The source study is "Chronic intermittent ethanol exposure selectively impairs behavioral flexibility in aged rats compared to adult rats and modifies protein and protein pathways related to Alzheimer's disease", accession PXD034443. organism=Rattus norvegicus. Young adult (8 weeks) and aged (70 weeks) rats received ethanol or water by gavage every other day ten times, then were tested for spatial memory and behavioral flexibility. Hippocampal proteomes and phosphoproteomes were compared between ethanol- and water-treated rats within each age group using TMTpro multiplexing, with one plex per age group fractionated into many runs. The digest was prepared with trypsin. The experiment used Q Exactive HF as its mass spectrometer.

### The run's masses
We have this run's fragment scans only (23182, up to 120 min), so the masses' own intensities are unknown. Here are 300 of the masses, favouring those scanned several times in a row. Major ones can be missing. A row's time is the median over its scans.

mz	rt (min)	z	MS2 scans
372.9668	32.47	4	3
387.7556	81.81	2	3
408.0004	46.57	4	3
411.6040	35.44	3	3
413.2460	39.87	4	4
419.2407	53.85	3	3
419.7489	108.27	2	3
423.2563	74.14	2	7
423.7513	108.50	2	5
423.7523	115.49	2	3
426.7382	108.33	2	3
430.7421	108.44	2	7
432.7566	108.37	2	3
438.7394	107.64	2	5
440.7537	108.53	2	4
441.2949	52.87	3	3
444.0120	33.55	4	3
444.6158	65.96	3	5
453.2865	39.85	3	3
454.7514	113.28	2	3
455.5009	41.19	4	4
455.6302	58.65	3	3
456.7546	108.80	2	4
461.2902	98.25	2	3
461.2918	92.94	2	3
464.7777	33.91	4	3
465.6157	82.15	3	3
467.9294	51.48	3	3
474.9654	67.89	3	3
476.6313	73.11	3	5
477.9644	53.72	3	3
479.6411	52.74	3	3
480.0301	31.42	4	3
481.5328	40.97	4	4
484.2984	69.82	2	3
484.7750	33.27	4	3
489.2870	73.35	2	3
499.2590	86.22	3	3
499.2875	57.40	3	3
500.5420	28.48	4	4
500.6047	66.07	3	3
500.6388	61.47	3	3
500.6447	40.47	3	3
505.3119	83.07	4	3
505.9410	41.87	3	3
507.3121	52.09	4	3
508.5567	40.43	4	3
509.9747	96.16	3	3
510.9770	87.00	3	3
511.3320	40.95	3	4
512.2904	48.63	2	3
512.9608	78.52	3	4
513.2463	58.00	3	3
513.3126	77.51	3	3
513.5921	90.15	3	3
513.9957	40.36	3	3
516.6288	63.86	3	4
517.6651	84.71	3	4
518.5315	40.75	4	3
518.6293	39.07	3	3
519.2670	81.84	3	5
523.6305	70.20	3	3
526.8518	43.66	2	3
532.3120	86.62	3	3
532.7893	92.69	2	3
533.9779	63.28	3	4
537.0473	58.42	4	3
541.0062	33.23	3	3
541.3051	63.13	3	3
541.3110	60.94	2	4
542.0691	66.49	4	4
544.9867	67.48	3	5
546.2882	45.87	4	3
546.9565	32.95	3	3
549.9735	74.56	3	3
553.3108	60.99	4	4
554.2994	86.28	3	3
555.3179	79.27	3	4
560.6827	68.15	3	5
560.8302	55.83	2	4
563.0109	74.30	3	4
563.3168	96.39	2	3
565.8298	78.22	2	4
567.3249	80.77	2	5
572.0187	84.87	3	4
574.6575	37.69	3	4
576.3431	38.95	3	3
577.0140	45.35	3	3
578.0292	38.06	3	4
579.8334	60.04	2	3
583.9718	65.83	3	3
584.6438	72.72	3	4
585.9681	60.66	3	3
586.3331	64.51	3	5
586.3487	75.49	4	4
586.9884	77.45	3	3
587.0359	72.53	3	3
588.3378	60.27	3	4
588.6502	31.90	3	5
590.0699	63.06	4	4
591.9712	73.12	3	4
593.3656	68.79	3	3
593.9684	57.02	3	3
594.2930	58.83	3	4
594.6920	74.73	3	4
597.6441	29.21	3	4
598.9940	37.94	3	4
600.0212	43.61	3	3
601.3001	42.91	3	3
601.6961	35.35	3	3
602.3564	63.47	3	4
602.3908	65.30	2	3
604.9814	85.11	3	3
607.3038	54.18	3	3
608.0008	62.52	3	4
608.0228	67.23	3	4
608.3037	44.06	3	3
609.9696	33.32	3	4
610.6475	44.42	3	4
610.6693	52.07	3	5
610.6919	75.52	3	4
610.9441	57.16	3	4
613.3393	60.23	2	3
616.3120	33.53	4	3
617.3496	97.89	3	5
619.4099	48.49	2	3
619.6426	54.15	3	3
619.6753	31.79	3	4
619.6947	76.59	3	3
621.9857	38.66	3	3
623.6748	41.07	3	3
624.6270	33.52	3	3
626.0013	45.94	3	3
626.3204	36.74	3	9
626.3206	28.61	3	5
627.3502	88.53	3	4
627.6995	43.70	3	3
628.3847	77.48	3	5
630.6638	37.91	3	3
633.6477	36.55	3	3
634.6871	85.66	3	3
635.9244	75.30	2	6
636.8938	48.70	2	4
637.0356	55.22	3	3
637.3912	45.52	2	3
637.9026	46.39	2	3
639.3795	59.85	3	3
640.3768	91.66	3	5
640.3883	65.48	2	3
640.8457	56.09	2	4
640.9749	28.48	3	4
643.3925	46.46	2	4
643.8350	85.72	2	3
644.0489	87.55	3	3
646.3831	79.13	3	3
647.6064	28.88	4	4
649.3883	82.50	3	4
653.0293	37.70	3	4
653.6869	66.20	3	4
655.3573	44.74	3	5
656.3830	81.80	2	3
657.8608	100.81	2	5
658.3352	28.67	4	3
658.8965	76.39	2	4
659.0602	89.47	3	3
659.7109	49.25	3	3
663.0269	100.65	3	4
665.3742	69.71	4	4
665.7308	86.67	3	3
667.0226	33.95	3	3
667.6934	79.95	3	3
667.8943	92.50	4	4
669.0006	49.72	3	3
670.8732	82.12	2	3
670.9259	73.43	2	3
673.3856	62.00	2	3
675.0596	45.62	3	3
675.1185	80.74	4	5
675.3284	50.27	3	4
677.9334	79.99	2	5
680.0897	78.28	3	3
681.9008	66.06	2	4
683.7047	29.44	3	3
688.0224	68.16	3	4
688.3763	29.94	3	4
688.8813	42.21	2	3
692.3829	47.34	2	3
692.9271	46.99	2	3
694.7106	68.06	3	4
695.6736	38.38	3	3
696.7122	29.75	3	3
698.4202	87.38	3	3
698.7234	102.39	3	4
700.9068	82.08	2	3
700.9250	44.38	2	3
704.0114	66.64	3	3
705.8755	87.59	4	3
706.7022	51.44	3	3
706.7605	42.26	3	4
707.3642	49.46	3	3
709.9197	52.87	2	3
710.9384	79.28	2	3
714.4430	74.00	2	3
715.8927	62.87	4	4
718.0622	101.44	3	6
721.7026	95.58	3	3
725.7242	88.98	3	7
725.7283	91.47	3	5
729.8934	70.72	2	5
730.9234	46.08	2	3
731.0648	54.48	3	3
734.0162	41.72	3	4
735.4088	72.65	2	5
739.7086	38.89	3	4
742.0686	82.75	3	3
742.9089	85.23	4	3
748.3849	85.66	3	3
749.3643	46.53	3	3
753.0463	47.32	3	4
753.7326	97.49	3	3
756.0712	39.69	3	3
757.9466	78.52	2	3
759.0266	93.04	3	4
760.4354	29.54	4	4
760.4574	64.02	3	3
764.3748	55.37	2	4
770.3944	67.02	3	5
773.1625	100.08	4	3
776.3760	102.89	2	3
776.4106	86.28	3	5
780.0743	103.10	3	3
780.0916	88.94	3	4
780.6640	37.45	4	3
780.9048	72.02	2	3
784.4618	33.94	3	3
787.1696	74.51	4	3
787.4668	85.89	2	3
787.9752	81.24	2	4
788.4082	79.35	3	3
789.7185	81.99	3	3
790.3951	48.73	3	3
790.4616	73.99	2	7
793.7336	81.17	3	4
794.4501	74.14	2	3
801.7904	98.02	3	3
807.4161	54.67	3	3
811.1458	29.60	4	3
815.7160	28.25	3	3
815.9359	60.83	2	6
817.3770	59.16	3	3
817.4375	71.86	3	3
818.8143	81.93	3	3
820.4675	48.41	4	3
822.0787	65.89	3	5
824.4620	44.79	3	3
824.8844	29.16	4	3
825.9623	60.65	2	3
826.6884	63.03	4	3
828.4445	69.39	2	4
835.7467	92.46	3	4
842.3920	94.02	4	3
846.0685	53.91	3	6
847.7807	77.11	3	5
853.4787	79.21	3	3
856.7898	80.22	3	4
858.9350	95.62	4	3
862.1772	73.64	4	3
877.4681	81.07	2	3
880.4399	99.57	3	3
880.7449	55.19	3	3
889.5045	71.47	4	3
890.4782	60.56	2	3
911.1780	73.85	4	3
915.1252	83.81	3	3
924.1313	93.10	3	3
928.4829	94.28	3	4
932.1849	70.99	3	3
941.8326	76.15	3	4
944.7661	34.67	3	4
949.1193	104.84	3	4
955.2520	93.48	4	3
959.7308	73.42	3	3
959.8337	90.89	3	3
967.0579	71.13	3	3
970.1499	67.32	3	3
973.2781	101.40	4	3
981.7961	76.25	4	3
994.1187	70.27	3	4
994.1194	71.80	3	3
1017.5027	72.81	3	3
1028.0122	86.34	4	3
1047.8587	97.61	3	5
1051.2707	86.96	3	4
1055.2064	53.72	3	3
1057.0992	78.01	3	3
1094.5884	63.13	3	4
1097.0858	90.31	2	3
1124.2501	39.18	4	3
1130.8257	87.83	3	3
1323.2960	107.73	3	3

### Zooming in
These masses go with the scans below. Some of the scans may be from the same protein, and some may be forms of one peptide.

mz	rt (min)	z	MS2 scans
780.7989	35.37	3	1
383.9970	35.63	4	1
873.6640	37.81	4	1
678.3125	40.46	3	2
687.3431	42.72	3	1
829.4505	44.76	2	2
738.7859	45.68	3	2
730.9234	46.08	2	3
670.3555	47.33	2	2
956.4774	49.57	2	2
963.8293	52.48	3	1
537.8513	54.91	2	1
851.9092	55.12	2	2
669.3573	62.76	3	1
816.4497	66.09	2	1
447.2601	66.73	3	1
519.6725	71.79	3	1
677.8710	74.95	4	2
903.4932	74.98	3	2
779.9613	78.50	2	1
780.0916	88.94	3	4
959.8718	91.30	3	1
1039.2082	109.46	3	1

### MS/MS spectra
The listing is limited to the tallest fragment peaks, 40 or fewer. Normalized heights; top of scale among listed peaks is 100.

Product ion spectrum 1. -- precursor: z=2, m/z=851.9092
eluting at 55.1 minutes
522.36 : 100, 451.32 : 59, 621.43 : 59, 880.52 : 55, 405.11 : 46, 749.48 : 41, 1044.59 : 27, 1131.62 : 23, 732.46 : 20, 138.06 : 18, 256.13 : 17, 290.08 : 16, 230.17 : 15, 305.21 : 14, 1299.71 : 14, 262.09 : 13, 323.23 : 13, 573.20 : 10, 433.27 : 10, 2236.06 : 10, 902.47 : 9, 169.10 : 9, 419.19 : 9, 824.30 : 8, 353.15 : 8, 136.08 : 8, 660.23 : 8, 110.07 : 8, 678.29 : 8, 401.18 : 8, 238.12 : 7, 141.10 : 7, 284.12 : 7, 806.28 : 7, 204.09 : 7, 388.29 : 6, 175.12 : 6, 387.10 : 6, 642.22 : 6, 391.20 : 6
Interpreted peaks: 451.32 -> y1; 522.36 -> y2; 621.43 -> y3; 749.48 -> y4; 880.52 -> y5; 290.08 -> b2; 405.11 -> b3; 573.20 -> b5; 660.23 -> b6; 732.46 -> y4-NH3; 387.10 -> b3-H2O; 642.22 -> b6-H2O; 262.09 -> a2; 141.10 -> int PA-CO; 169.10 -> int PA; 238.12 -> int PAS-H2O; 256.13 -> int PAS; 284.12 -> int DPA; 419.19 -> int PASY; 678.29 -> int PASYMQ; 136.08 -> immonium Y; 305.21 -> cleaved tag
Peptide call: C(cam)EDPASYMQVAK(tmtpro)
Confidence in the match: 99%
Protein: Proton-coupled zinc antiporter SLC30A1 (Slc30a1, Q62720)

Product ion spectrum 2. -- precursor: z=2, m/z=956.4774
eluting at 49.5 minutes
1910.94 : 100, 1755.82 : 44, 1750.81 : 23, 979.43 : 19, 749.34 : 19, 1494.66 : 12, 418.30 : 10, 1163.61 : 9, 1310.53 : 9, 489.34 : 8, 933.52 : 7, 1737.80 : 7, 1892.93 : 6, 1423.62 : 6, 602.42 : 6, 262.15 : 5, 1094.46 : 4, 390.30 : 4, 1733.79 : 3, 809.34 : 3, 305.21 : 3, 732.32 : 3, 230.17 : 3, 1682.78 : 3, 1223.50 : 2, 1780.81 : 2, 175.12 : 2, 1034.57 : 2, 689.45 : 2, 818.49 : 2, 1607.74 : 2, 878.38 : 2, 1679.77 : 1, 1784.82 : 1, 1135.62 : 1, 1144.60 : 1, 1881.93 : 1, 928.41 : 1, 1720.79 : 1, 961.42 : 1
Interpreted peaks: 175.12 -> y1; 262.15 -> y2; 749.34 -> y7; 878.38 -> y8; 979.43 -> y9; 1094.46 -> y10; 1223.50 -> y11; 1310.53 -> y12; 1423.62 -> y13; 1494.66 -> y14; 418.30 -> b1; 489.34 -> b2; 602.42 -> b3; 689.45 -> b4; 818.49 -> b5; 933.52 -> b6; 1034.57 -> b7; 1163.61 -> b8; 732.32 -> y7-NH3; 961.42 -> y9-H2O; 390.30 -> a1; 1135.62 -> a8; 305.21 -> cleaved tag
Peptide call: (tmtpro)-LALSEDTEPSSSESR
Confidence in the match: 99%
Protein: Family with sequence similarity 171, member A2 (Fam171a2, D3ZT47)

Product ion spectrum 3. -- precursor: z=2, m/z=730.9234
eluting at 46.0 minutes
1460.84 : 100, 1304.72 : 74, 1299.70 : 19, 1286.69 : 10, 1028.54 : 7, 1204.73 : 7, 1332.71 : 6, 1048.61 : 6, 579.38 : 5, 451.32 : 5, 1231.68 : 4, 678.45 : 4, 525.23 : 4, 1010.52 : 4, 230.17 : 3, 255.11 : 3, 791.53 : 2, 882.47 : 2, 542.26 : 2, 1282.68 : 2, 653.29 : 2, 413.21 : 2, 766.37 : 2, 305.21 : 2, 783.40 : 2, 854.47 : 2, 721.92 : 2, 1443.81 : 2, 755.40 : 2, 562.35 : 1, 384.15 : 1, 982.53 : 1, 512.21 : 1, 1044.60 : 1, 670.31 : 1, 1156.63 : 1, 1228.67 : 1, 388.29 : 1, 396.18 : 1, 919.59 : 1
Interpreted peaks: 451.32 -> y1; 579.38 -> y2; 678.45 -> y3; 791.53 -> y4; 919.59 -> y5; 1204.73 -> y7; 413.21 -> b3; 542.26 -> b4; 670.31 -> b5; 783.40 -> b6; 882.47 -> b7; 1010.52 -> b8; 562.35 -> y2-NH3; 396.18 -> b3-NH3; 525.23 -> b4-NH3; 653.29 -> b5-NH3; 766.37 -> b6-NH3; 755.40 -> a6; 854.47 -> a7; 982.53 -> a8; 721.92 -> parent-H2O++; 1460.84 -> parent; 305.21 -> cleaved tag
Peptide call: (ac)-VDREQLVQK(tmtpro)
Confidence in the match: 99%
Protein: 14-3-3 protein gamma (Ywhag, P61983)

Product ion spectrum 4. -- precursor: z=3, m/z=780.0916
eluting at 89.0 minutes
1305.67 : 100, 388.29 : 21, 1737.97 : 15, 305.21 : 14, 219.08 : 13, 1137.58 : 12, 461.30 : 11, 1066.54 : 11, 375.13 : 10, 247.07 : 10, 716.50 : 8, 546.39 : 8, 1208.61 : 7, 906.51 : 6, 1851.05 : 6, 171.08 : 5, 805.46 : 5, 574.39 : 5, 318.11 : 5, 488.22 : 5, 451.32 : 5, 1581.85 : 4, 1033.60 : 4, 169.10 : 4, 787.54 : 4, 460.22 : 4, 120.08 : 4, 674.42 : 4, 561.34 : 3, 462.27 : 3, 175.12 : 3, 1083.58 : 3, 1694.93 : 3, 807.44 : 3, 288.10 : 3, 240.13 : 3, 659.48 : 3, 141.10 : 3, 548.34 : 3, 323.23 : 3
Interpreted peaks: 175.12 -> y1; 462.27 -> y4; 561.34 -> y5; 674.42 -> y6; 805.46 -> y7; 906.51 -> y8; 1066.54 -> y9; 1137.58 -> y10; 1208.61 -> y11; 1305.67 -> y12; 1737.97 -> y13; 1851.05 -> y14; 247.07 -> b2; 318.11 -> b3; 375.13 -> b4; 488.22 -> b5; 1033.60 -> b7; 219.08 -> a2; 460.22 -> a5; 141.10 -> int PA-CO; 169.10 -> int PA; 240.13 -> int PAA; 546.39 -> int LK(tmtpro); 659.48 -> int LLK(tmtpro); 716.50 -> int GLLK(tmtpro); 305.21 -> cleaved tag
Peptide call: DMAGLLK(tmtpro)PAAC(cam)TMLVSSLR
Confidence in the match: 99%
Protein: Pyruvate carboxylase, mitochondrial (Pc, P52873)

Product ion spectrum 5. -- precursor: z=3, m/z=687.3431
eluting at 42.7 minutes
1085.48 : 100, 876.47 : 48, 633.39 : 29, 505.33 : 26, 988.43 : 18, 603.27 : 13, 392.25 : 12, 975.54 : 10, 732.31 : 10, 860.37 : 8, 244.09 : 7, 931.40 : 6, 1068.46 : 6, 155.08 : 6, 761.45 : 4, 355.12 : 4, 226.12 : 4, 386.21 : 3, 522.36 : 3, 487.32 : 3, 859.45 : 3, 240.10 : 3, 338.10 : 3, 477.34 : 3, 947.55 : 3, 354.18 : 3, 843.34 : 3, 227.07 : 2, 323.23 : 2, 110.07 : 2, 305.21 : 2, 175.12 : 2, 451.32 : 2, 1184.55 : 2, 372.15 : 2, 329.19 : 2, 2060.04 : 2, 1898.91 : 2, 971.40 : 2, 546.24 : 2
Interpreted peaks: 175.12 -> y1; 329.19 -> y3; 386.21 -> y4; 546.24 -> y5; 603.27 -> y6; 732.31 -> y7; 860.37 -> y8; 931.40 -> y9; 988.43 -> y10; 1085.48 -> y11; 1184.55 -> y12; 392.25 -> b1; 505.33 -> b2; 633.39 -> b3; 761.45 -> b4; 876.47 -> b5; 975.54 -> b6; 843.34 -> y8-NH3; 971.40 -> y10-NH3; 1068.46 -> y11-NH3; 487.32 -> b2-H2O; 859.45 -> b5-NH3; 477.34 -> a2; 947.55 -> a6; 155.08 -> int PG; 226.12 -> int PGA; 244.09 -> int QD; 354.18 -> int PGAQ; 372.15 -> int QQD; 305.21 -> cleaved tag
Peptide call: (tmtpro)-SIQQDVPGAQEGC(cam)GPGR
Confidence in the match: 99%
Protein: Thrombospondin type-1 domain-containing protein 7A (Thsd7a, F1MA97)

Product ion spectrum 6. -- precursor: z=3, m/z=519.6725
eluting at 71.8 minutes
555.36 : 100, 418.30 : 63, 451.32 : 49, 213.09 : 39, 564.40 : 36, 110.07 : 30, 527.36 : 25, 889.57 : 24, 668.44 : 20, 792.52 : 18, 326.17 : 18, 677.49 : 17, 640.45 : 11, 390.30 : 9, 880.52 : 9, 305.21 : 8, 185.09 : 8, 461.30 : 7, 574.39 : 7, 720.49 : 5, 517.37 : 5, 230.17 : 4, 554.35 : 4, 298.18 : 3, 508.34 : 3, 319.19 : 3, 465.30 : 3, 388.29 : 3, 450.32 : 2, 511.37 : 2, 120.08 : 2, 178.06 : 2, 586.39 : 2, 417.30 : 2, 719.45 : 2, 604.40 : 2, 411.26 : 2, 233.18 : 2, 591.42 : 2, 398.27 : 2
Interpreted peaks: 451.32 -> y1; 564.40 -> y2; 677.49 -> y3; 792.52 -> y4; 889.57 -> y5; 418.30 -> b1; 555.36 -> b2; 668.44 -> b3; 880.52 -> b5; 390.30 -> a1; 527.36 -> a2; 640.45 -> a3; 185.09 -> int PD-CO; 213.09 -> int PD; 326.17 -> int IPD; 110.07 -> immonium H; 305.21 -> cleaved tag
Peptide call: (tmtpro)-LHIPDIIK(tmtpro)
Confidence in the match: 99%
Protein: Pyruvate carboxylase, mitochondrial (Pc, P52873)

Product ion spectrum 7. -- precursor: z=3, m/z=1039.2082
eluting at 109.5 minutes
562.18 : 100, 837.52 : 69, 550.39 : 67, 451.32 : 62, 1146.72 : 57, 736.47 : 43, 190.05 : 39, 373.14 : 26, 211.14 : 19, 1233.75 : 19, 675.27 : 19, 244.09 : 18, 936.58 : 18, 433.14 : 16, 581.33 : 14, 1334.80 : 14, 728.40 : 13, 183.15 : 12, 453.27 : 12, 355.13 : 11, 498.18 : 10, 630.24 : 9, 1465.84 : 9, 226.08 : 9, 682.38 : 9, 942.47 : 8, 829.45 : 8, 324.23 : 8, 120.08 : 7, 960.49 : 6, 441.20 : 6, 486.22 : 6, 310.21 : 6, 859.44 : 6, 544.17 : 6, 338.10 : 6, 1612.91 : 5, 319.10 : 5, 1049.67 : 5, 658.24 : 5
Interpreted peaks: 451.32 -> y1; 550.39 -> y2; 736.47 -> y3; 837.52 -> y4; 936.58 -> y5; 1049.67 -> y6; 1146.72 -> y7; 1233.75 -> y8; 1334.80 -> y9; 1465.84 -> y10; 1612.91 -> y11; 190.05 -> b1; 319.10 -> b2; 433.14 -> b3; 562.18 -> b4; 675.27 -> b5; 498.18 -> b4-CH4SO; 544.17 -> b4-H2O; 658.24 -> b5-NH3; 183.15 -> int PL-CO; 211.14 -> int PL; 226.08 -> int EN-H2O; 244.09 -> int EN; 310.21 -> int PLV; 324.23 -> int PLL; 355.13 -> int ENE-H2O; 373.14 -> int ENE; 453.27 -> int PLLE; 486.22 -> int ENEI; 581.33 -> int PLLEQ; 728.40 -> int PLLEQF; 120.08 -> immonium F
Peptide call: (ac)-M(ox)ENEIFTPLLEQFMTSPLVTWVK(tmtpro)
Confidence in the match: 99%
Protein: Coiled coil domain containing 88A (Ccdc88a, A0ABK0LW68)

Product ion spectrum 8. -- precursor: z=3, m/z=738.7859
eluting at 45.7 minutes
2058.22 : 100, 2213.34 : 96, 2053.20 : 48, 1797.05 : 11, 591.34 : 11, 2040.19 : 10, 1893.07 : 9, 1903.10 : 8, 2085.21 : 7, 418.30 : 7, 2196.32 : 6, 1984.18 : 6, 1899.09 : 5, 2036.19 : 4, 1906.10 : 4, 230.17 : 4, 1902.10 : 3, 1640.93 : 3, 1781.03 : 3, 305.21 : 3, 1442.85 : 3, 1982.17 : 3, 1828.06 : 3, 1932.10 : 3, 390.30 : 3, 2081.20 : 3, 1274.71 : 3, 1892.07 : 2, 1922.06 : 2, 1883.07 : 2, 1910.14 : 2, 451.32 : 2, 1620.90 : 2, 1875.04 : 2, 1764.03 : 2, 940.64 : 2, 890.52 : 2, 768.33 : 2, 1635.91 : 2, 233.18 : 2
Interpreted peaks: 451.32 -> y1; 940.64 -> y3; 1442.85 -> y7; 1797.05 -> y10; 418.30 -> b1; 1274.71 -> b8; 1764.03 -> b10; 890.52 -> y10-NH3++; 390.30 -> a1; 305.21 -> cleaved tag
Peptide call: (tmtpro)-IPTRPFEEGK(tmtpro)K(tmtpro)
Confidence in the match: 90%
Protein: Golgi reassembly-stacking protein 2 (Gorasp2, Q9R064)

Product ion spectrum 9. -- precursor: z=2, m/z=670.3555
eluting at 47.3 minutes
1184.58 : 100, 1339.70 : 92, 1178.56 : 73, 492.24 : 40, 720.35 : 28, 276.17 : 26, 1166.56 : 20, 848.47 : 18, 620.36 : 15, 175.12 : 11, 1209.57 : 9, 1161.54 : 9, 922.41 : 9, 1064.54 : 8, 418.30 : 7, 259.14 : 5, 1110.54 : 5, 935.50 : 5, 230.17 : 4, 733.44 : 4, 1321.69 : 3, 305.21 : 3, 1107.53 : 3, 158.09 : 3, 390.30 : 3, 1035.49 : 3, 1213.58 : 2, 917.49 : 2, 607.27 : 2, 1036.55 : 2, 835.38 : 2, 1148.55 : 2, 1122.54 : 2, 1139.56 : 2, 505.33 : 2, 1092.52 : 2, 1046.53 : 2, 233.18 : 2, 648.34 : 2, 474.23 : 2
Interpreted peaks: 175.12 -> y1; 276.17 -> y2; 492.24 -> y4; 607.27 -> y5; 720.35 -> y6; 835.38 -> y7; 922.41 -> y8; 418.30 -> b1; 505.33 -> b2; 620.36 -> b3; 733.44 -> b4; 848.47 -> b5; 935.50 -> b6; 1064.54 -> b7; 158.09 -> y1-NH3; 259.14 -> y2-NH3; 474.23 -> y4-H2O; 917.49 -> b6-H2O; 1046.53 -> b7-H2O; 390.30 -> a1; 1036.55 -> a7; 1339.70 -> parent; 305.21 -> cleaved tag
Peptide call: (tmtpro)-LSDLDSETR
Confidence in the match: 99%
Protein: Nuclear migration protein nudC (Nudc, Q63525)

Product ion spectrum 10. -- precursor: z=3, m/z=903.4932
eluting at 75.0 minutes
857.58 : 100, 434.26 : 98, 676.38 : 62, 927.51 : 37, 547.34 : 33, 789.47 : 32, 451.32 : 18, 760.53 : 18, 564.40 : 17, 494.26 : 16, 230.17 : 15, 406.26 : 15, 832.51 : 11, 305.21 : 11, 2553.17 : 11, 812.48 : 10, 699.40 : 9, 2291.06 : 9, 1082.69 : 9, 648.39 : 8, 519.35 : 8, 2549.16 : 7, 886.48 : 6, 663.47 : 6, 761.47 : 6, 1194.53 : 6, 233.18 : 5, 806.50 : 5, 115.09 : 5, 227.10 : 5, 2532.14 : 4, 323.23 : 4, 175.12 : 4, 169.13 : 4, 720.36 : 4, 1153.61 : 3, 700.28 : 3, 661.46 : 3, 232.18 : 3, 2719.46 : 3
Interpreted peaks: 451.32 -> y1; 564.40 -> y2; 663.47 -> y3; 760.53 -> y4; 857.58 -> y5; 1082.69 -> y7; 434.26 -> b1; 699.40 -> b4; 812.48 -> b5; 927.51 -> b6; 1153.61 -> b8; 406.26 -> a1; 227.10 -> int PE; 494.26 -> int PPALD; 700.28 -> int PESQEE; 305.21 -> cleaved tag
Peptide call: (tmtpro)-EPPALDPESQEEPQPPVLK(tmtpro)
Confidence in the match: 99%
Protein: peptidylprolyl isomerase (Fkbp15, A0A8I6A7U0)

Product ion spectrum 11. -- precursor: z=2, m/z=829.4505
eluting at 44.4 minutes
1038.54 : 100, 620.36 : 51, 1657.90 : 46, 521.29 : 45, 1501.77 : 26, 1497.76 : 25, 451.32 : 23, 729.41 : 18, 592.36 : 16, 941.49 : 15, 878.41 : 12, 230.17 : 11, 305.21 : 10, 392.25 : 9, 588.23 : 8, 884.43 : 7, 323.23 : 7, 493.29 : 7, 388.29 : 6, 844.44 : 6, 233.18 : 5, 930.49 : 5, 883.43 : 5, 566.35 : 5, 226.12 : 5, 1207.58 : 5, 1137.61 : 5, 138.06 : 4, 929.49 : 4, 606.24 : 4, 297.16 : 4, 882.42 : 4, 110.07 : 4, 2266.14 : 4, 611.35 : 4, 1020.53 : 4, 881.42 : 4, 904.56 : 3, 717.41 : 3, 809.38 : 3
Interpreted peaks: 451.32 -> y1; 566.35 -> y2; 729.41 -> y3; 844.44 -> y4; 941.49 -> y5; 1038.54 -> y6; 1137.61 -> y7; 392.25 -> b1; 521.29 -> b2; 620.36 -> b3; 717.41 -> b4; 929.49 -> b6; 1207.58 -> b8; 1020.53 -> y6-H2O; 493.29 -> a2; 592.36 -> a3; 1657.90 -> parent; 588.23 -> int PPDYD; 305.21 -> cleaved tag
Peptide call: (tmtpro)-SEVPPDYDK(tmtpro)
Confidence in the match: 99%
Protein: Similar to 5730405I09Rik protein (Predicted), isoform CRA_b (RGD1565969_predicted, A6KPN3)

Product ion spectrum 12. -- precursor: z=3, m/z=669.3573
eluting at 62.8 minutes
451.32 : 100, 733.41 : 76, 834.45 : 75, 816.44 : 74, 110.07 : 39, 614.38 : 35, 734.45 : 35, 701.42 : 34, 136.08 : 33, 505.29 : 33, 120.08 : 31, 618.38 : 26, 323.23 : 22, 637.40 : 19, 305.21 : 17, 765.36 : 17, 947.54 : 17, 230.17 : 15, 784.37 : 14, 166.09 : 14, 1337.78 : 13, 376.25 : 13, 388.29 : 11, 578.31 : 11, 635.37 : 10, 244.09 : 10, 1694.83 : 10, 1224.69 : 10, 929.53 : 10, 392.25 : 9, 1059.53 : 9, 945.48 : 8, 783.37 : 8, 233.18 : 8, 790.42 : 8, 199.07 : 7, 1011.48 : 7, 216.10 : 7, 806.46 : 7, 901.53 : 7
Interpreted peaks: 451.32 -> y1; 614.38 -> y2; 701.42 -> y3; 816.44 -> y4; 945.48 -> y5; 1059.53 -> y6; 376.25 -> b1; 505.29 -> b2; 618.38 -> b3; 733.41 -> b4; 834.45 -> b5; 947.54 -> b6; 929.53 -> b6-H2O; 806.46 -> a5; 216.10 -> int NE-CO; 244.09 -> int NE; 136.08 -> immonium Y; 305.21 -> cleaved tag
Peptide call: (tmtpro)-AELDTLNEDSYK(tmtpro)
Confidence in the match: 99%
Protein: 14-3-3 protein gamma (Ywhag, P61983) (or a close relative)

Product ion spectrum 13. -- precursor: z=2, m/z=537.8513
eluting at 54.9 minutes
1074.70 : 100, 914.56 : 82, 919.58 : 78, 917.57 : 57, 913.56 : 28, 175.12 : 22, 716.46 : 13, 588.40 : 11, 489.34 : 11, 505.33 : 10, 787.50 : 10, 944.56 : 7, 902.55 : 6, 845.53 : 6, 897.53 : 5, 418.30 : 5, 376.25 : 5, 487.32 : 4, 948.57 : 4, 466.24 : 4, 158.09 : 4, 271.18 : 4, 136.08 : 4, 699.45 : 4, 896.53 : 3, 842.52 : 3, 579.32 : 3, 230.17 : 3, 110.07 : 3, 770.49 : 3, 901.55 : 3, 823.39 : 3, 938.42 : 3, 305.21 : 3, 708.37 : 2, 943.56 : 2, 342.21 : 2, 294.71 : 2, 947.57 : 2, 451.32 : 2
Interpreted peaks: 175.12 -> y1; 699.45 -> y6; 376.25 -> b1; 489.34 -> b2; 588.40 -> b3; 716.46 -> b4; 787.50 -> b5; 158.09 -> y1-NH3; 271.18 -> y2-NH3; 342.21 -> y3-NH3; 1074.70 -> parent; 305.21 -> cleaved tag
Peptide call: (tmtpro)-ALVQALR
Confidence in the match: 99%
Protein: Calcium-independent phospholipase A2-gamma (Pnpla8, D3ZRC4)

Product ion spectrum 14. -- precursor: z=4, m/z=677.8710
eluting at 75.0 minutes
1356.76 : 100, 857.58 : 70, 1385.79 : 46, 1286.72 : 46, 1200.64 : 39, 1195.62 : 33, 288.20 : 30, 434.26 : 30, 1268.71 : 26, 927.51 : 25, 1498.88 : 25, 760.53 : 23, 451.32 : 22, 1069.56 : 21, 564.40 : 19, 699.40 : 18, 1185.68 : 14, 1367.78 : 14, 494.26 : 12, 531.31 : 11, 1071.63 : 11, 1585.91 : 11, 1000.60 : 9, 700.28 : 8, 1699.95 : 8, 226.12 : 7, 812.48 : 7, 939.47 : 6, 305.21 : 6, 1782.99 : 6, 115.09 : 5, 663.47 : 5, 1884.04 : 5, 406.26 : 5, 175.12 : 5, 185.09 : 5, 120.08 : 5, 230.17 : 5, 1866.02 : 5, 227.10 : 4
The same neutral mass as scan 10, at another charge and at about the same time. Recurring here: scan 10's b4, b5, b6, y1, y2, y3, y4 and y5.
Interpreted peaks: 451.32 -> y1; 564.40 -> y2; 663.47 -> y3; 760.53 -> y4; 857.58 -> y5; 434.26 -> b1; 531.31 -> b2; 699.40 -> b4; 812.48 -> b5; 927.51 -> b6; 406.26 -> a1; 494.26 -> int PPALD; 700.28 -> int PESQEE; 305.21 -> cleaved tag
Peptide call: (tmtpro)-EPPALDPESQEEPQPPVLK(tmtpro)
Confidence in the match: 99%
Protein: peptidylprolyl isomerase (Fkbp15, A0A8I6A7U0)

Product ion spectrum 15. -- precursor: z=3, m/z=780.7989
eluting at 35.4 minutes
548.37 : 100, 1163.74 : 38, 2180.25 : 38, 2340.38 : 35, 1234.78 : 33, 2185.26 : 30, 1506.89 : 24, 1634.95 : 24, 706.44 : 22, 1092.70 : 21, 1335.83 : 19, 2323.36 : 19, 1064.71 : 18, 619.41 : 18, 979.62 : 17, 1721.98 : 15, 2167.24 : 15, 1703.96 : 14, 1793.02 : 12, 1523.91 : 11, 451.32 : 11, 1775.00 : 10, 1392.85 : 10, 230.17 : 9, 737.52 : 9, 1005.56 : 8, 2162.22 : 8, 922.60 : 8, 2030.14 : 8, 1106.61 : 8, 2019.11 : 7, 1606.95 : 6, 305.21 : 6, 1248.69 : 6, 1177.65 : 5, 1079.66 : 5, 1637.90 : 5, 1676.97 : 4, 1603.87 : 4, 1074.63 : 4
Interpreted peaks: 451.32 -> y1; 548.37 -> y2; 619.41 -> y3; 706.44 -> y4; 1005.56 -> y7; 1106.61 -> y8; 1177.65 -> y9; 1248.69 -> y10; 1603.87 -> y14; 737.52 -> b1; 922.60 -> b3; 979.62 -> b4; 1092.70 -> b5; 1163.74 -> b6; 1234.78 -> b7; 1335.83 -> b8; 1392.85 -> b9; 1506.89 -> b10; 1634.95 -> b11; 1721.98 -> b12; 1793.02 -> b13; 1703.96 -> b12-H2O; 1775.00 -> b13-H2O; 1064.71 -> a5; 1606.95 -> a11; 2340.38 -> parent; 305.21 -> cleaved tag
Peptide call: (tmtpro)-K(tmtpro)GQGIAATGNQSAPK(tmtpro)
Confidence in the match: 99%
Protein: peptidylprolyl isomerase (Fkbp15, A0A8I6A7U0)

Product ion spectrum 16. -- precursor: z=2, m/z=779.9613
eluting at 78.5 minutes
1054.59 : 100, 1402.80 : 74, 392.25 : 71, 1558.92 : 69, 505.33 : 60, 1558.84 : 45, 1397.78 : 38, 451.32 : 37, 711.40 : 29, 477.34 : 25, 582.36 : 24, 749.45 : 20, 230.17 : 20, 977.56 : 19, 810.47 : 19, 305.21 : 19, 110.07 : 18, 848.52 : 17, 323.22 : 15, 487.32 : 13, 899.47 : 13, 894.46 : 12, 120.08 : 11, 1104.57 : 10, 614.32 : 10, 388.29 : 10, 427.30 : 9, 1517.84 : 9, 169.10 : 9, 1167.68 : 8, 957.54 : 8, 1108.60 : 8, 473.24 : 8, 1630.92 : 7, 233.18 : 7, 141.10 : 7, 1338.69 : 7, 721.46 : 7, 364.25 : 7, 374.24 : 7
Interpreted peaks: 451.32 -> y1; 582.36 -> y2; 711.40 -> y3; 810.47 -> y4; 957.54 -> y5; 1054.59 -> y6; 1167.68 -> y7; 392.25 -> b1; 505.33 -> b2; 749.45 -> b4; 848.52 -> b5; 977.56 -> b6; 1108.60 -> b7; 487.32 -> b2-H2O; 364.25 -> a1; 477.34 -> a2; 721.46 -> a4; 1558.92 -> parent; 473.24 -> int PFVE; 120.08 -> immonium F; 305.21 -> cleaved tag
Peptide call: (tmtpro)-SIPFVEMK(tmtpro)
Confidence in the match: 99%
Protein: Tenascin-R (Tnr, Q05546)

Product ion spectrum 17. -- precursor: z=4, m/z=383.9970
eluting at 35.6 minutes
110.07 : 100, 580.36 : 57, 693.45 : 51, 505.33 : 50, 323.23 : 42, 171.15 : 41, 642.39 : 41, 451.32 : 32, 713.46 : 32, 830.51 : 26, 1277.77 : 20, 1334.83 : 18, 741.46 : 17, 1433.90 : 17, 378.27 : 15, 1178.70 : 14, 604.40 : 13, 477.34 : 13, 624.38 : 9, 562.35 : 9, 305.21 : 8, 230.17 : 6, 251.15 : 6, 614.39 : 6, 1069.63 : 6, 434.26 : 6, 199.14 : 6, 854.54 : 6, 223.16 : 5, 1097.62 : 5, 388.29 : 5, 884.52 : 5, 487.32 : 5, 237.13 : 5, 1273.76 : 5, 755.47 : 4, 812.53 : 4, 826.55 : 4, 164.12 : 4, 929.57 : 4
Interpreted peaks: 451.32 -> y1; 580.36 -> y2; 693.45 -> y3; 830.51 -> y4; 929.57 -> y5; 604.40 -> b3; 562.35 -> y2-H2O; 223.16 -> int HL-CO; 237.13 -> int VH; 251.15 -> int HL; 110.07 -> immonium H; 305.21 -> cleaved tag
Peptide call: (tmtpro)-VVTVHLEK(tmtpro)
Confidence in the match: 65%
Lower-ranked matches: (tmtpro)-VTVVHLEK(tmtpro) - 30%
Two adjacent residues could be the other way round.
Protein: Nuclear migration protein nudC (Nudc, Q63525), if the peptide is right

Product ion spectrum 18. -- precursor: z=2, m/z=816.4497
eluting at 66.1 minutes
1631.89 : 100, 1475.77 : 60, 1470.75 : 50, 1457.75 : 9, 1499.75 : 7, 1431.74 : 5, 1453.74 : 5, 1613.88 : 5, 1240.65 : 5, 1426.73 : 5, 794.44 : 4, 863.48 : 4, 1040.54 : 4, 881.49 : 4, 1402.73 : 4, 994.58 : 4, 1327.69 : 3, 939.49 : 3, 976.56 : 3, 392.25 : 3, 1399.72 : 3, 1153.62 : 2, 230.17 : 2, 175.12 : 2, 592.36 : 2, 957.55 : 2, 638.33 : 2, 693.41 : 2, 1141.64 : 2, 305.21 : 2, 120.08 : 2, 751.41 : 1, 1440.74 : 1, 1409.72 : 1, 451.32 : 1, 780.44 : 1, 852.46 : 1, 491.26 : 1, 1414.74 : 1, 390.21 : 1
Interpreted peaks: 175.12 -> y1; 390.21 -> y4; 491.26 -> y5; 638.33 -> y6; 751.41 -> y7; 852.46 -> y8; 939.49 -> y9; 1040.54 -> y10; 1153.62 -> y11; 1240.65 -> y12; 392.25 -> b1; 592.36 -> b3; 693.41 -> b4; 780.44 -> b5; 881.49 -> b6; 994.58 -> b7; 1141.64 -> b8; 863.48 -> b6-H2O; 976.56 -> b7-H2O; 1631.89 -> parent; 120.08 -> immonium F; 305.21 -> cleaved tag
Peptide call: (tmtpro)-SSLTSTIFTTGGR
Confidence in the match: 99%
Protein: Tenascin-R (Tnr, Q05546)

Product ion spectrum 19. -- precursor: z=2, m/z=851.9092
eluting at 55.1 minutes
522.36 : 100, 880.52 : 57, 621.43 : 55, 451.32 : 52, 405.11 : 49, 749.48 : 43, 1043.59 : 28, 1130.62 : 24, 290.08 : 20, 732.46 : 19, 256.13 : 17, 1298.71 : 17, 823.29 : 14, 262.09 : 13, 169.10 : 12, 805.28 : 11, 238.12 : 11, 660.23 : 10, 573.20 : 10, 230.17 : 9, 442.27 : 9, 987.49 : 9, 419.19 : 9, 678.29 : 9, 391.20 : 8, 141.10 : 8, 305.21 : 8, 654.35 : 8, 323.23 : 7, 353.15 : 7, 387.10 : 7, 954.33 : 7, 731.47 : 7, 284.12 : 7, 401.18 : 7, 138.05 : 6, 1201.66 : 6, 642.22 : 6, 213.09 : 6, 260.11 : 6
The same precursor as scan 1 and at about the same time. Recurring here: scan 1's b3, b5, b6, y1, y2, y3, y4 and y5.
Interpreted peaks: 451.32 -> y1; 522.36 -> y2; 621.43 -> y3; 749.48 -> y4; 880.52 -> y5; 1043.59 -> y6; 1130.62 -> y7; 1201.66 -> y8; 1298.71 -> y9; 290.08 -> b2; 405.11 -> b3; 573.20 -> b5; 660.23 -> b6; 823.29 -> b7; 954.33 -> b8; 731.47 -> y4-H2O; 732.46 -> y4-NH3; 387.10 -> b3-H2O; 642.22 -> b6-H2O; 805.28 -> b7-H2O; 262.09 -> a2; 141.10 -> int PA-CO; 169.10 -> int PA; 213.09 -> int DP; 238.12 -> int PAS-H2O; 256.13 -> int PAS; 260.11 -> int MQ; 284.12 -> int DPA; 419.19 -> int PASY; 678.29 -> int PASYMQ; 305.21 -> cleaved tag
Peptide call: C(cam)EDPASYMQVAK(tmtpro)
Confidence in the match: 99%
Protein: Proton-coupled zinc antiporter SLC30A1 (Slc30a1, Q62720)

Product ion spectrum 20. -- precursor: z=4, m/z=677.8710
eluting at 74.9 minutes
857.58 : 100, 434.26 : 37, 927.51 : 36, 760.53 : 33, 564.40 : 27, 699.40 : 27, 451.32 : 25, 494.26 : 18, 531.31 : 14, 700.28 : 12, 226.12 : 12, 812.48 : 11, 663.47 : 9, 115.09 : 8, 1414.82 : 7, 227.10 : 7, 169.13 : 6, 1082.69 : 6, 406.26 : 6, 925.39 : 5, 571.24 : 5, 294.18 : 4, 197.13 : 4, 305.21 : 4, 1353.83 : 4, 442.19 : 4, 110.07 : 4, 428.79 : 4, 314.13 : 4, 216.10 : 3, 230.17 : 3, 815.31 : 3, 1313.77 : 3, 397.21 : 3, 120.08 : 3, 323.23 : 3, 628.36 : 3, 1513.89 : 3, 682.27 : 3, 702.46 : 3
The same precursor as scan 14 and at about the same time. The peaks in common include that scan's b4, b5, b6, y1, y2, y3, y4 and y5.
Interpreted peaks: 451.32 -> y1; 564.40 -> y2; 663.47 -> y3; 760.53 -> y4; 857.58 -> y5; 1082.69 -> y7; 434.26 -> b1; 531.31 -> b2; 628.36 -> b3; 699.40 -> b4; 812.48 -> b5; 927.51 -> b6; 406.26 -> a1; 169.13 -> int PV-CO; 197.13 -> int PV; 216.10 -> int SQ; 226.12 -> int PQ; 227.10 -> int PE; 294.18 -> int PPV; 314.13 -> int PES; 397.21 -> int PALD; 442.19 -> int PESQ; 494.26 -> int PPALD; 571.24 -> int PESQE; 700.28 -> int PESQEE; 305.21 -> cleaved tag
Peptide call: (tmtpro)-EPPALDPESQEEPQPPVLK(tmtpro)
Confidence in the match: 99%
Protein: peptidylprolyl isomerase (Fkbp15, A0A8I6A7U0)

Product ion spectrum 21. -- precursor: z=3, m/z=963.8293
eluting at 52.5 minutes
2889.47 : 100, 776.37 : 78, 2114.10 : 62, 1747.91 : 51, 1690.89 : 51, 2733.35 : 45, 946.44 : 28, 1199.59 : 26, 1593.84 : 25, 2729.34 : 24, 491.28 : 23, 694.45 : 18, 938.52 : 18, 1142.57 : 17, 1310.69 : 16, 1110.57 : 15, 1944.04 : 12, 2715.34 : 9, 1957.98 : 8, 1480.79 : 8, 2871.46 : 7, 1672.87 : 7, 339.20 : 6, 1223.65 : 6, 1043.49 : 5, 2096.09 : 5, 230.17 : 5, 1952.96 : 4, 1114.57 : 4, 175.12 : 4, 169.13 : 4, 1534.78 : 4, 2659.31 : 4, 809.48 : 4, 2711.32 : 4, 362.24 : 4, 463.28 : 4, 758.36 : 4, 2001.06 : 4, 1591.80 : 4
Interpreted peaks: 175.12 -> y1; 694.45 -> y3; 809.48 -> y4; 938.52 -> y5; 1110.57 -> y7; 1223.65 -> y8; 1310.69 -> y9; 1480.79 -> y11; 1593.84 -> y12; 1690.89 -> y13; 1747.91 -> y14; 1944.04 -> y16; 2001.06 -> y17; 2114.10 -> y18; 362.24 -> b1; 491.28 -> b2; 776.37 -> b5; 946.44 -> b7; 1043.49 -> b8; 1142.57 -> b9; 1199.59 -> b10; 1672.87 -> y13-H2O; 2096.09 -> y18-H2O; 758.36 -> b5-H2O; 463.28 -> a2; 1114.57 -> a9; 2889.47 -> parent
Peptide call: (tmtpro)-GEP(ox)GDP(ox)GPVGPP(ox)GLSIGDEDSK(tmtpro)R
Confidence in the match: 70%
Protein: Collagen type IV alpha 2 chain (Col4a2, F1M6Q3), if the peptide is right

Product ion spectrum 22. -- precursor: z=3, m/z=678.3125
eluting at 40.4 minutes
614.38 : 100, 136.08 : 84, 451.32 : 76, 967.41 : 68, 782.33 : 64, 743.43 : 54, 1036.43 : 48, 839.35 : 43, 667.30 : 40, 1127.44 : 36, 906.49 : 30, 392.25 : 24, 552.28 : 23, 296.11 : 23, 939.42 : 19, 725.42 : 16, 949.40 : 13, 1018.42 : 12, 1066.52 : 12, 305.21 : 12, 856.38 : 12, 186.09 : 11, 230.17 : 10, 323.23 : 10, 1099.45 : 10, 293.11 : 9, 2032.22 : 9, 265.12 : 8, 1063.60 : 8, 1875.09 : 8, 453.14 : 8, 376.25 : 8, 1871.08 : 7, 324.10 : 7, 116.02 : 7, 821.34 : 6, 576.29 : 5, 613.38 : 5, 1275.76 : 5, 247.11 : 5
Interpreted peaks: 451.32 -> y1; 614.38 -> y2; 743.43 -> y3; 906.49 -> y4; 1066.52 -> y5; 821.34 -> y10++; 392.25 -> b1; 552.28 -> b2; 667.30 -> b3; 782.33 -> b4; 839.35 -> b5; 967.41 -> b6; 1127.44 -> b7; 725.42 -> y3-H2O; 949.40 -> b6-H2O; 939.42 -> a6; 1099.45 -> a7; 186.09 -> int GQ; 265.12 -> int YE-CO; 293.11 -> int YE; 296.11 -> int C(cam)Y-CO; 324.10 -> int C(cam)Y; 453.14 -> int C(cam)YE; 136.08 -> immonium Y; 305.21 -> cleaved tag
Peptide call: (tmtpro)-SC(cam)DDGQC(cam)YEYK(tmtpro)
Confidence in the match: 99%
Protein: Thrombospondin type-1 domain-containing protein 7A (Thsd7a, F1MA97)

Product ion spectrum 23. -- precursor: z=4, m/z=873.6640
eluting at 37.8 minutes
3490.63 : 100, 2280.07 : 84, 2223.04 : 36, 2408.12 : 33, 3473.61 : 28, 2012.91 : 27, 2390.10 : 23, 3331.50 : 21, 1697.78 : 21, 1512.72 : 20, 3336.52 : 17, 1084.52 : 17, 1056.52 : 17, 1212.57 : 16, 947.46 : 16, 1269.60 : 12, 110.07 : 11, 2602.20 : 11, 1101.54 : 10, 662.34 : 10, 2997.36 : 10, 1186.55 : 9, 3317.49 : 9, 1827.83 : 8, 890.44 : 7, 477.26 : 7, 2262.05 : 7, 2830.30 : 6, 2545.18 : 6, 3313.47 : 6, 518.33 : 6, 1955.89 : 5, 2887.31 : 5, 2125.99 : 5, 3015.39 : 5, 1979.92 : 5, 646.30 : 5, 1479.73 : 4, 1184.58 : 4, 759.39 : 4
Interpreted peaks: 646.30 -> y6; 1186.55 -> y12; 1512.72 -> y15; 1827.83 -> y18; 1955.89 -> y19; 2012.91 -> y20; 2125.99 -> y21; 2223.04 -> y22; 2280.07 -> y23; 2408.12 -> y24; 2545.18 -> y25; 2602.20 -> y26; 2830.30 -> y28; 2887.31 -> y29; 3015.39 -> y30; 477.26 -> b2; 662.34 -> b4; 759.39 -> b5; 890.44 -> b6; 947.46 -> b7; 1084.52 -> b8; 1212.57 -> b9; 1269.60 -> b10; 1479.73 -> b12; 1979.92 -> b17; 2262.05 -> y23-H2O; 2390.10 -> y24-H2O; 2997.36 -> y30-H2O; 1056.52 -> a8; 1184.58 -> a9; 110.07 -> immonium H
Peptide call: (tmtpro)-GDQGPMGHQGPIGQEGEP(ox)GRP(ox)GSP(ox)GLPGM(ox)P(ox)GR
Confidence in the match: 25%
Lower-ranked matches: (tmtpro)-GDQGPMGHQGPIGQEGEP(ox)GRP(ox)GSP(ox)GLP(ox)GM(ox)PGR - 25%; (tmtpro)-GDQGPMGHQGPIGQEGEP(ox)GRP(ox)GSP(ox)GLP(ox)GMP(ox)GR - 20%
These differ only in where the modification sits.
Protein: Collagen type IV alpha 2 chain (Col4a2, F1M6Q3), if the peptide is right

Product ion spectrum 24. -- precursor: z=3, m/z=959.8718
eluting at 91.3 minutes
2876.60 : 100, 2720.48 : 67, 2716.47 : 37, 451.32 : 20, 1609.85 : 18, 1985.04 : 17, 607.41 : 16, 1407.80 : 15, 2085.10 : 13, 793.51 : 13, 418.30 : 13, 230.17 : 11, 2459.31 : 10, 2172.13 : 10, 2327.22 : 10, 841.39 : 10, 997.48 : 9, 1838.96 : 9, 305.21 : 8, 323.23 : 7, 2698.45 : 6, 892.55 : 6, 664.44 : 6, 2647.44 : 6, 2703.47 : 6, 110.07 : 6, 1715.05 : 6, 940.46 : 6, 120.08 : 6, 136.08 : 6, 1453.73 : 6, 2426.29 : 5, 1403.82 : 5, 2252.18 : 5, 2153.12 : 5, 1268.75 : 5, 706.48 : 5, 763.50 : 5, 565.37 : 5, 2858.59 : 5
Interpreted peaks: 451.32 -> y1; 607.41 -> y3; 706.48 -> y4; 793.51 -> y5; 1268.75 -> y9; 418.30 -> b1; 565.37 -> b2; 664.44 -> b3; 763.50 -> b4; 892.55 -> b5; 1407.80 -> b9; 1609.85 -> b11; 1838.96 -> b13; 2085.10 -> b15; 2172.13 -> b16; 120.08 -> immonium F; 305.21 -> cleaved tag
Peptide call: (tmtpro)-IFVVEFRPDSDTQFVSVGVK(tmtpro)
Confidence in the match: 99%
Protein: EMAP like 6 (Eml6, A0ABK0LRF1)

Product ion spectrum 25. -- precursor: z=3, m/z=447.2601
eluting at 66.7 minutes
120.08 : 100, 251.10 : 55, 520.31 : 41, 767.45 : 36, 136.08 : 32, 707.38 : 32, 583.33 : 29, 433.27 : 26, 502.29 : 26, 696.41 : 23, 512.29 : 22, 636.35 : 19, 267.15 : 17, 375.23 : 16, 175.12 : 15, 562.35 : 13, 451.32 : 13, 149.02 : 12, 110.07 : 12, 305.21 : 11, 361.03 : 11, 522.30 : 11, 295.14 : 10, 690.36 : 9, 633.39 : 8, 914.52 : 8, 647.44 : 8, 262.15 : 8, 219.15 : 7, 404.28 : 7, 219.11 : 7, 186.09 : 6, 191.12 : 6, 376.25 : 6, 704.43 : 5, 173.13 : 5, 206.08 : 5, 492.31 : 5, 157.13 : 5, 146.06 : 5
Interpreted peaks: 175.12 -> y1; 262.15 -> y2; 375.23 -> y3; 522.30 -> y4; 636.35 -> y5; 707.38 -> y6; 433.27 -> b1; 520.31 -> b2; 633.39 -> b3; 704.43 -> b4; 690.36 -> y6-NH3; 502.29 -> b2-H2O; 492.31 -> a2; 186.09 -> int AN; 120.08 -> immonium F; 305.21 -> cleaved tag
Peptide call: (tmtpro)-QSIANFLSR
Confidence in the match: 99%
Protein: Calcium-independent phospholipase A2-gamma (Pnpla8, D3ZRC4)

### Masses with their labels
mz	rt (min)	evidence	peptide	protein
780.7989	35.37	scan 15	(tmtpro)-K(tmtpro)GQGIAATGNQSAPK(tmtpro)	Fkbp15
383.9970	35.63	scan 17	(tmtpro)-VVTVHLEK(tmtpro) (uncertain)	Nudc, if the peptide is right
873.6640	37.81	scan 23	(tmtpro)-GDQGPMGHQGPIGQEGEP(ox)GRP(ox)GSP(ox)GLPGM(ox)P(ox)GR (only a guess)	Col4a2, if the peptide is right
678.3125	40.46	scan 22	(tmtpro)-SC(cam)DDGQC(cam)YEYK(tmtpro)	Thsd7a
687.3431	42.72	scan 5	(tmtpro)-SIQQDVPGAQEGC(cam)GPGR	Thsd7a
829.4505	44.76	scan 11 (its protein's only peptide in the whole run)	(tmtpro)-SEVPPDYDK(tmtpro)	Similar to 5730405I09Rik protein (Predicted), isoform CRA_b (A6KPN3) (rests on one peptide)
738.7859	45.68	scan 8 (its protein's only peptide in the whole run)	(tmtpro)-IPTRPFEEGK(tmtpro)K(tmtpro)	Gorasp2 (rests on one peptide)
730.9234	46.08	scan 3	(ac)-VDREQLVQK(tmtpro)	Ywhag
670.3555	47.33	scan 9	(tmtpro)-LSDLDSETR	Nudc
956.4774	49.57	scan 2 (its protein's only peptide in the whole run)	(tmtpro)-LALSEDTEPSSSESR	Fam171a2 (rests on one peptide)
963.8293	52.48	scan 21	(tmtpro)-GEP(ox)GDP(ox)GPVGPP(ox)GLSIGDEDSK(tmtpro)R (uncertain)	Col4a2, if the peptide is right
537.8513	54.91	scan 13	(tmtpro)-ALVQALR	Pnpla8
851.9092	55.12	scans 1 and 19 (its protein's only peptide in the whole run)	C(cam)EDPASYMQVAK(tmtpro)	Slc30a1 (rests on one peptide)
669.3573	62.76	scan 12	(tmtpro)-AELDTLNEDSYK(tmtpro)	Ywhag (or a close relative)
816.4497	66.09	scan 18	(tmtpro)-SSLTSTIFTTGGR	Tnr
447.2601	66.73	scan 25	(tmtpro)-QSIANFLSR	Pnpla8
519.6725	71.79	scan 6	(tmtpro)-LHIPDIIK(tmtpro)	Pc
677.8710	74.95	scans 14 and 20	(tmtpro)-EPPALDPESQEEPQPPVLK(tmtpro)	Fkbp15
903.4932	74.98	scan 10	(tmtpro)-EPPALDPESQEEPQPPVLK(tmtpro)	Fkbp15
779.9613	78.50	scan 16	(tmtpro)-SIPFVEMK(tmtpro)	Tnr
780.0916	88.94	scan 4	DMAGLLK(tmtpro)PAAC(cam)TMLVSSLR	Pc
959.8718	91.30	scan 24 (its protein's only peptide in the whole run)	(tmtpro)-IFVVEFRPDSDTQFVSVGVK(tmtpro)	Eml6 (rests on one peptide)
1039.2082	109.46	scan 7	(ac)-M(ox)ENEIFTPLLEQFMTSPLVTWVK(tmtpro)	Ccdc88a

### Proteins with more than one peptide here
- Scans 3 and 12: 2 peptides of 14-3-3 protein gamma (Ywhag, P61983). These scans cover residues 2-10 and 206-217 of its 247 residues. 1 of the peptides could also come from a close relative.
- Scans 4 and 6: 2 peptides of Pyruvate carboxylase, mitochondrial (Pc, P52873). These scans cover residues 97-104 and 742-760 of its 1178 residues.
- Scans 5 and 22: 2 peptides of Thrombospondin type-1 domain-containing protein 7A (Thsd7a, F1MA97). These scans cover residues 838-854 and 1457-1467 of its 1645 residues.
- Scans 10, 14, 15 and 20: 2 peptides of peptidylprolyl isomerase (Fkbp15, A0A8I6A7U0). These scans cover residues 49-63 and 1103-1121 of its 1215 residues.
- Scans 13 and 25: 2 peptides of Calcium-independent phospholipase A2-gamma (Pnpla8, D3ZRC4). These scans cover residues 279-287 and 359-365 of its 776 residues.
- Scans 16 and 18: 2 peptides of Tenascin-R (Tnr, Q05546). These scans cover residues 1116-1128 and 1330-1337 of its 1356 residues.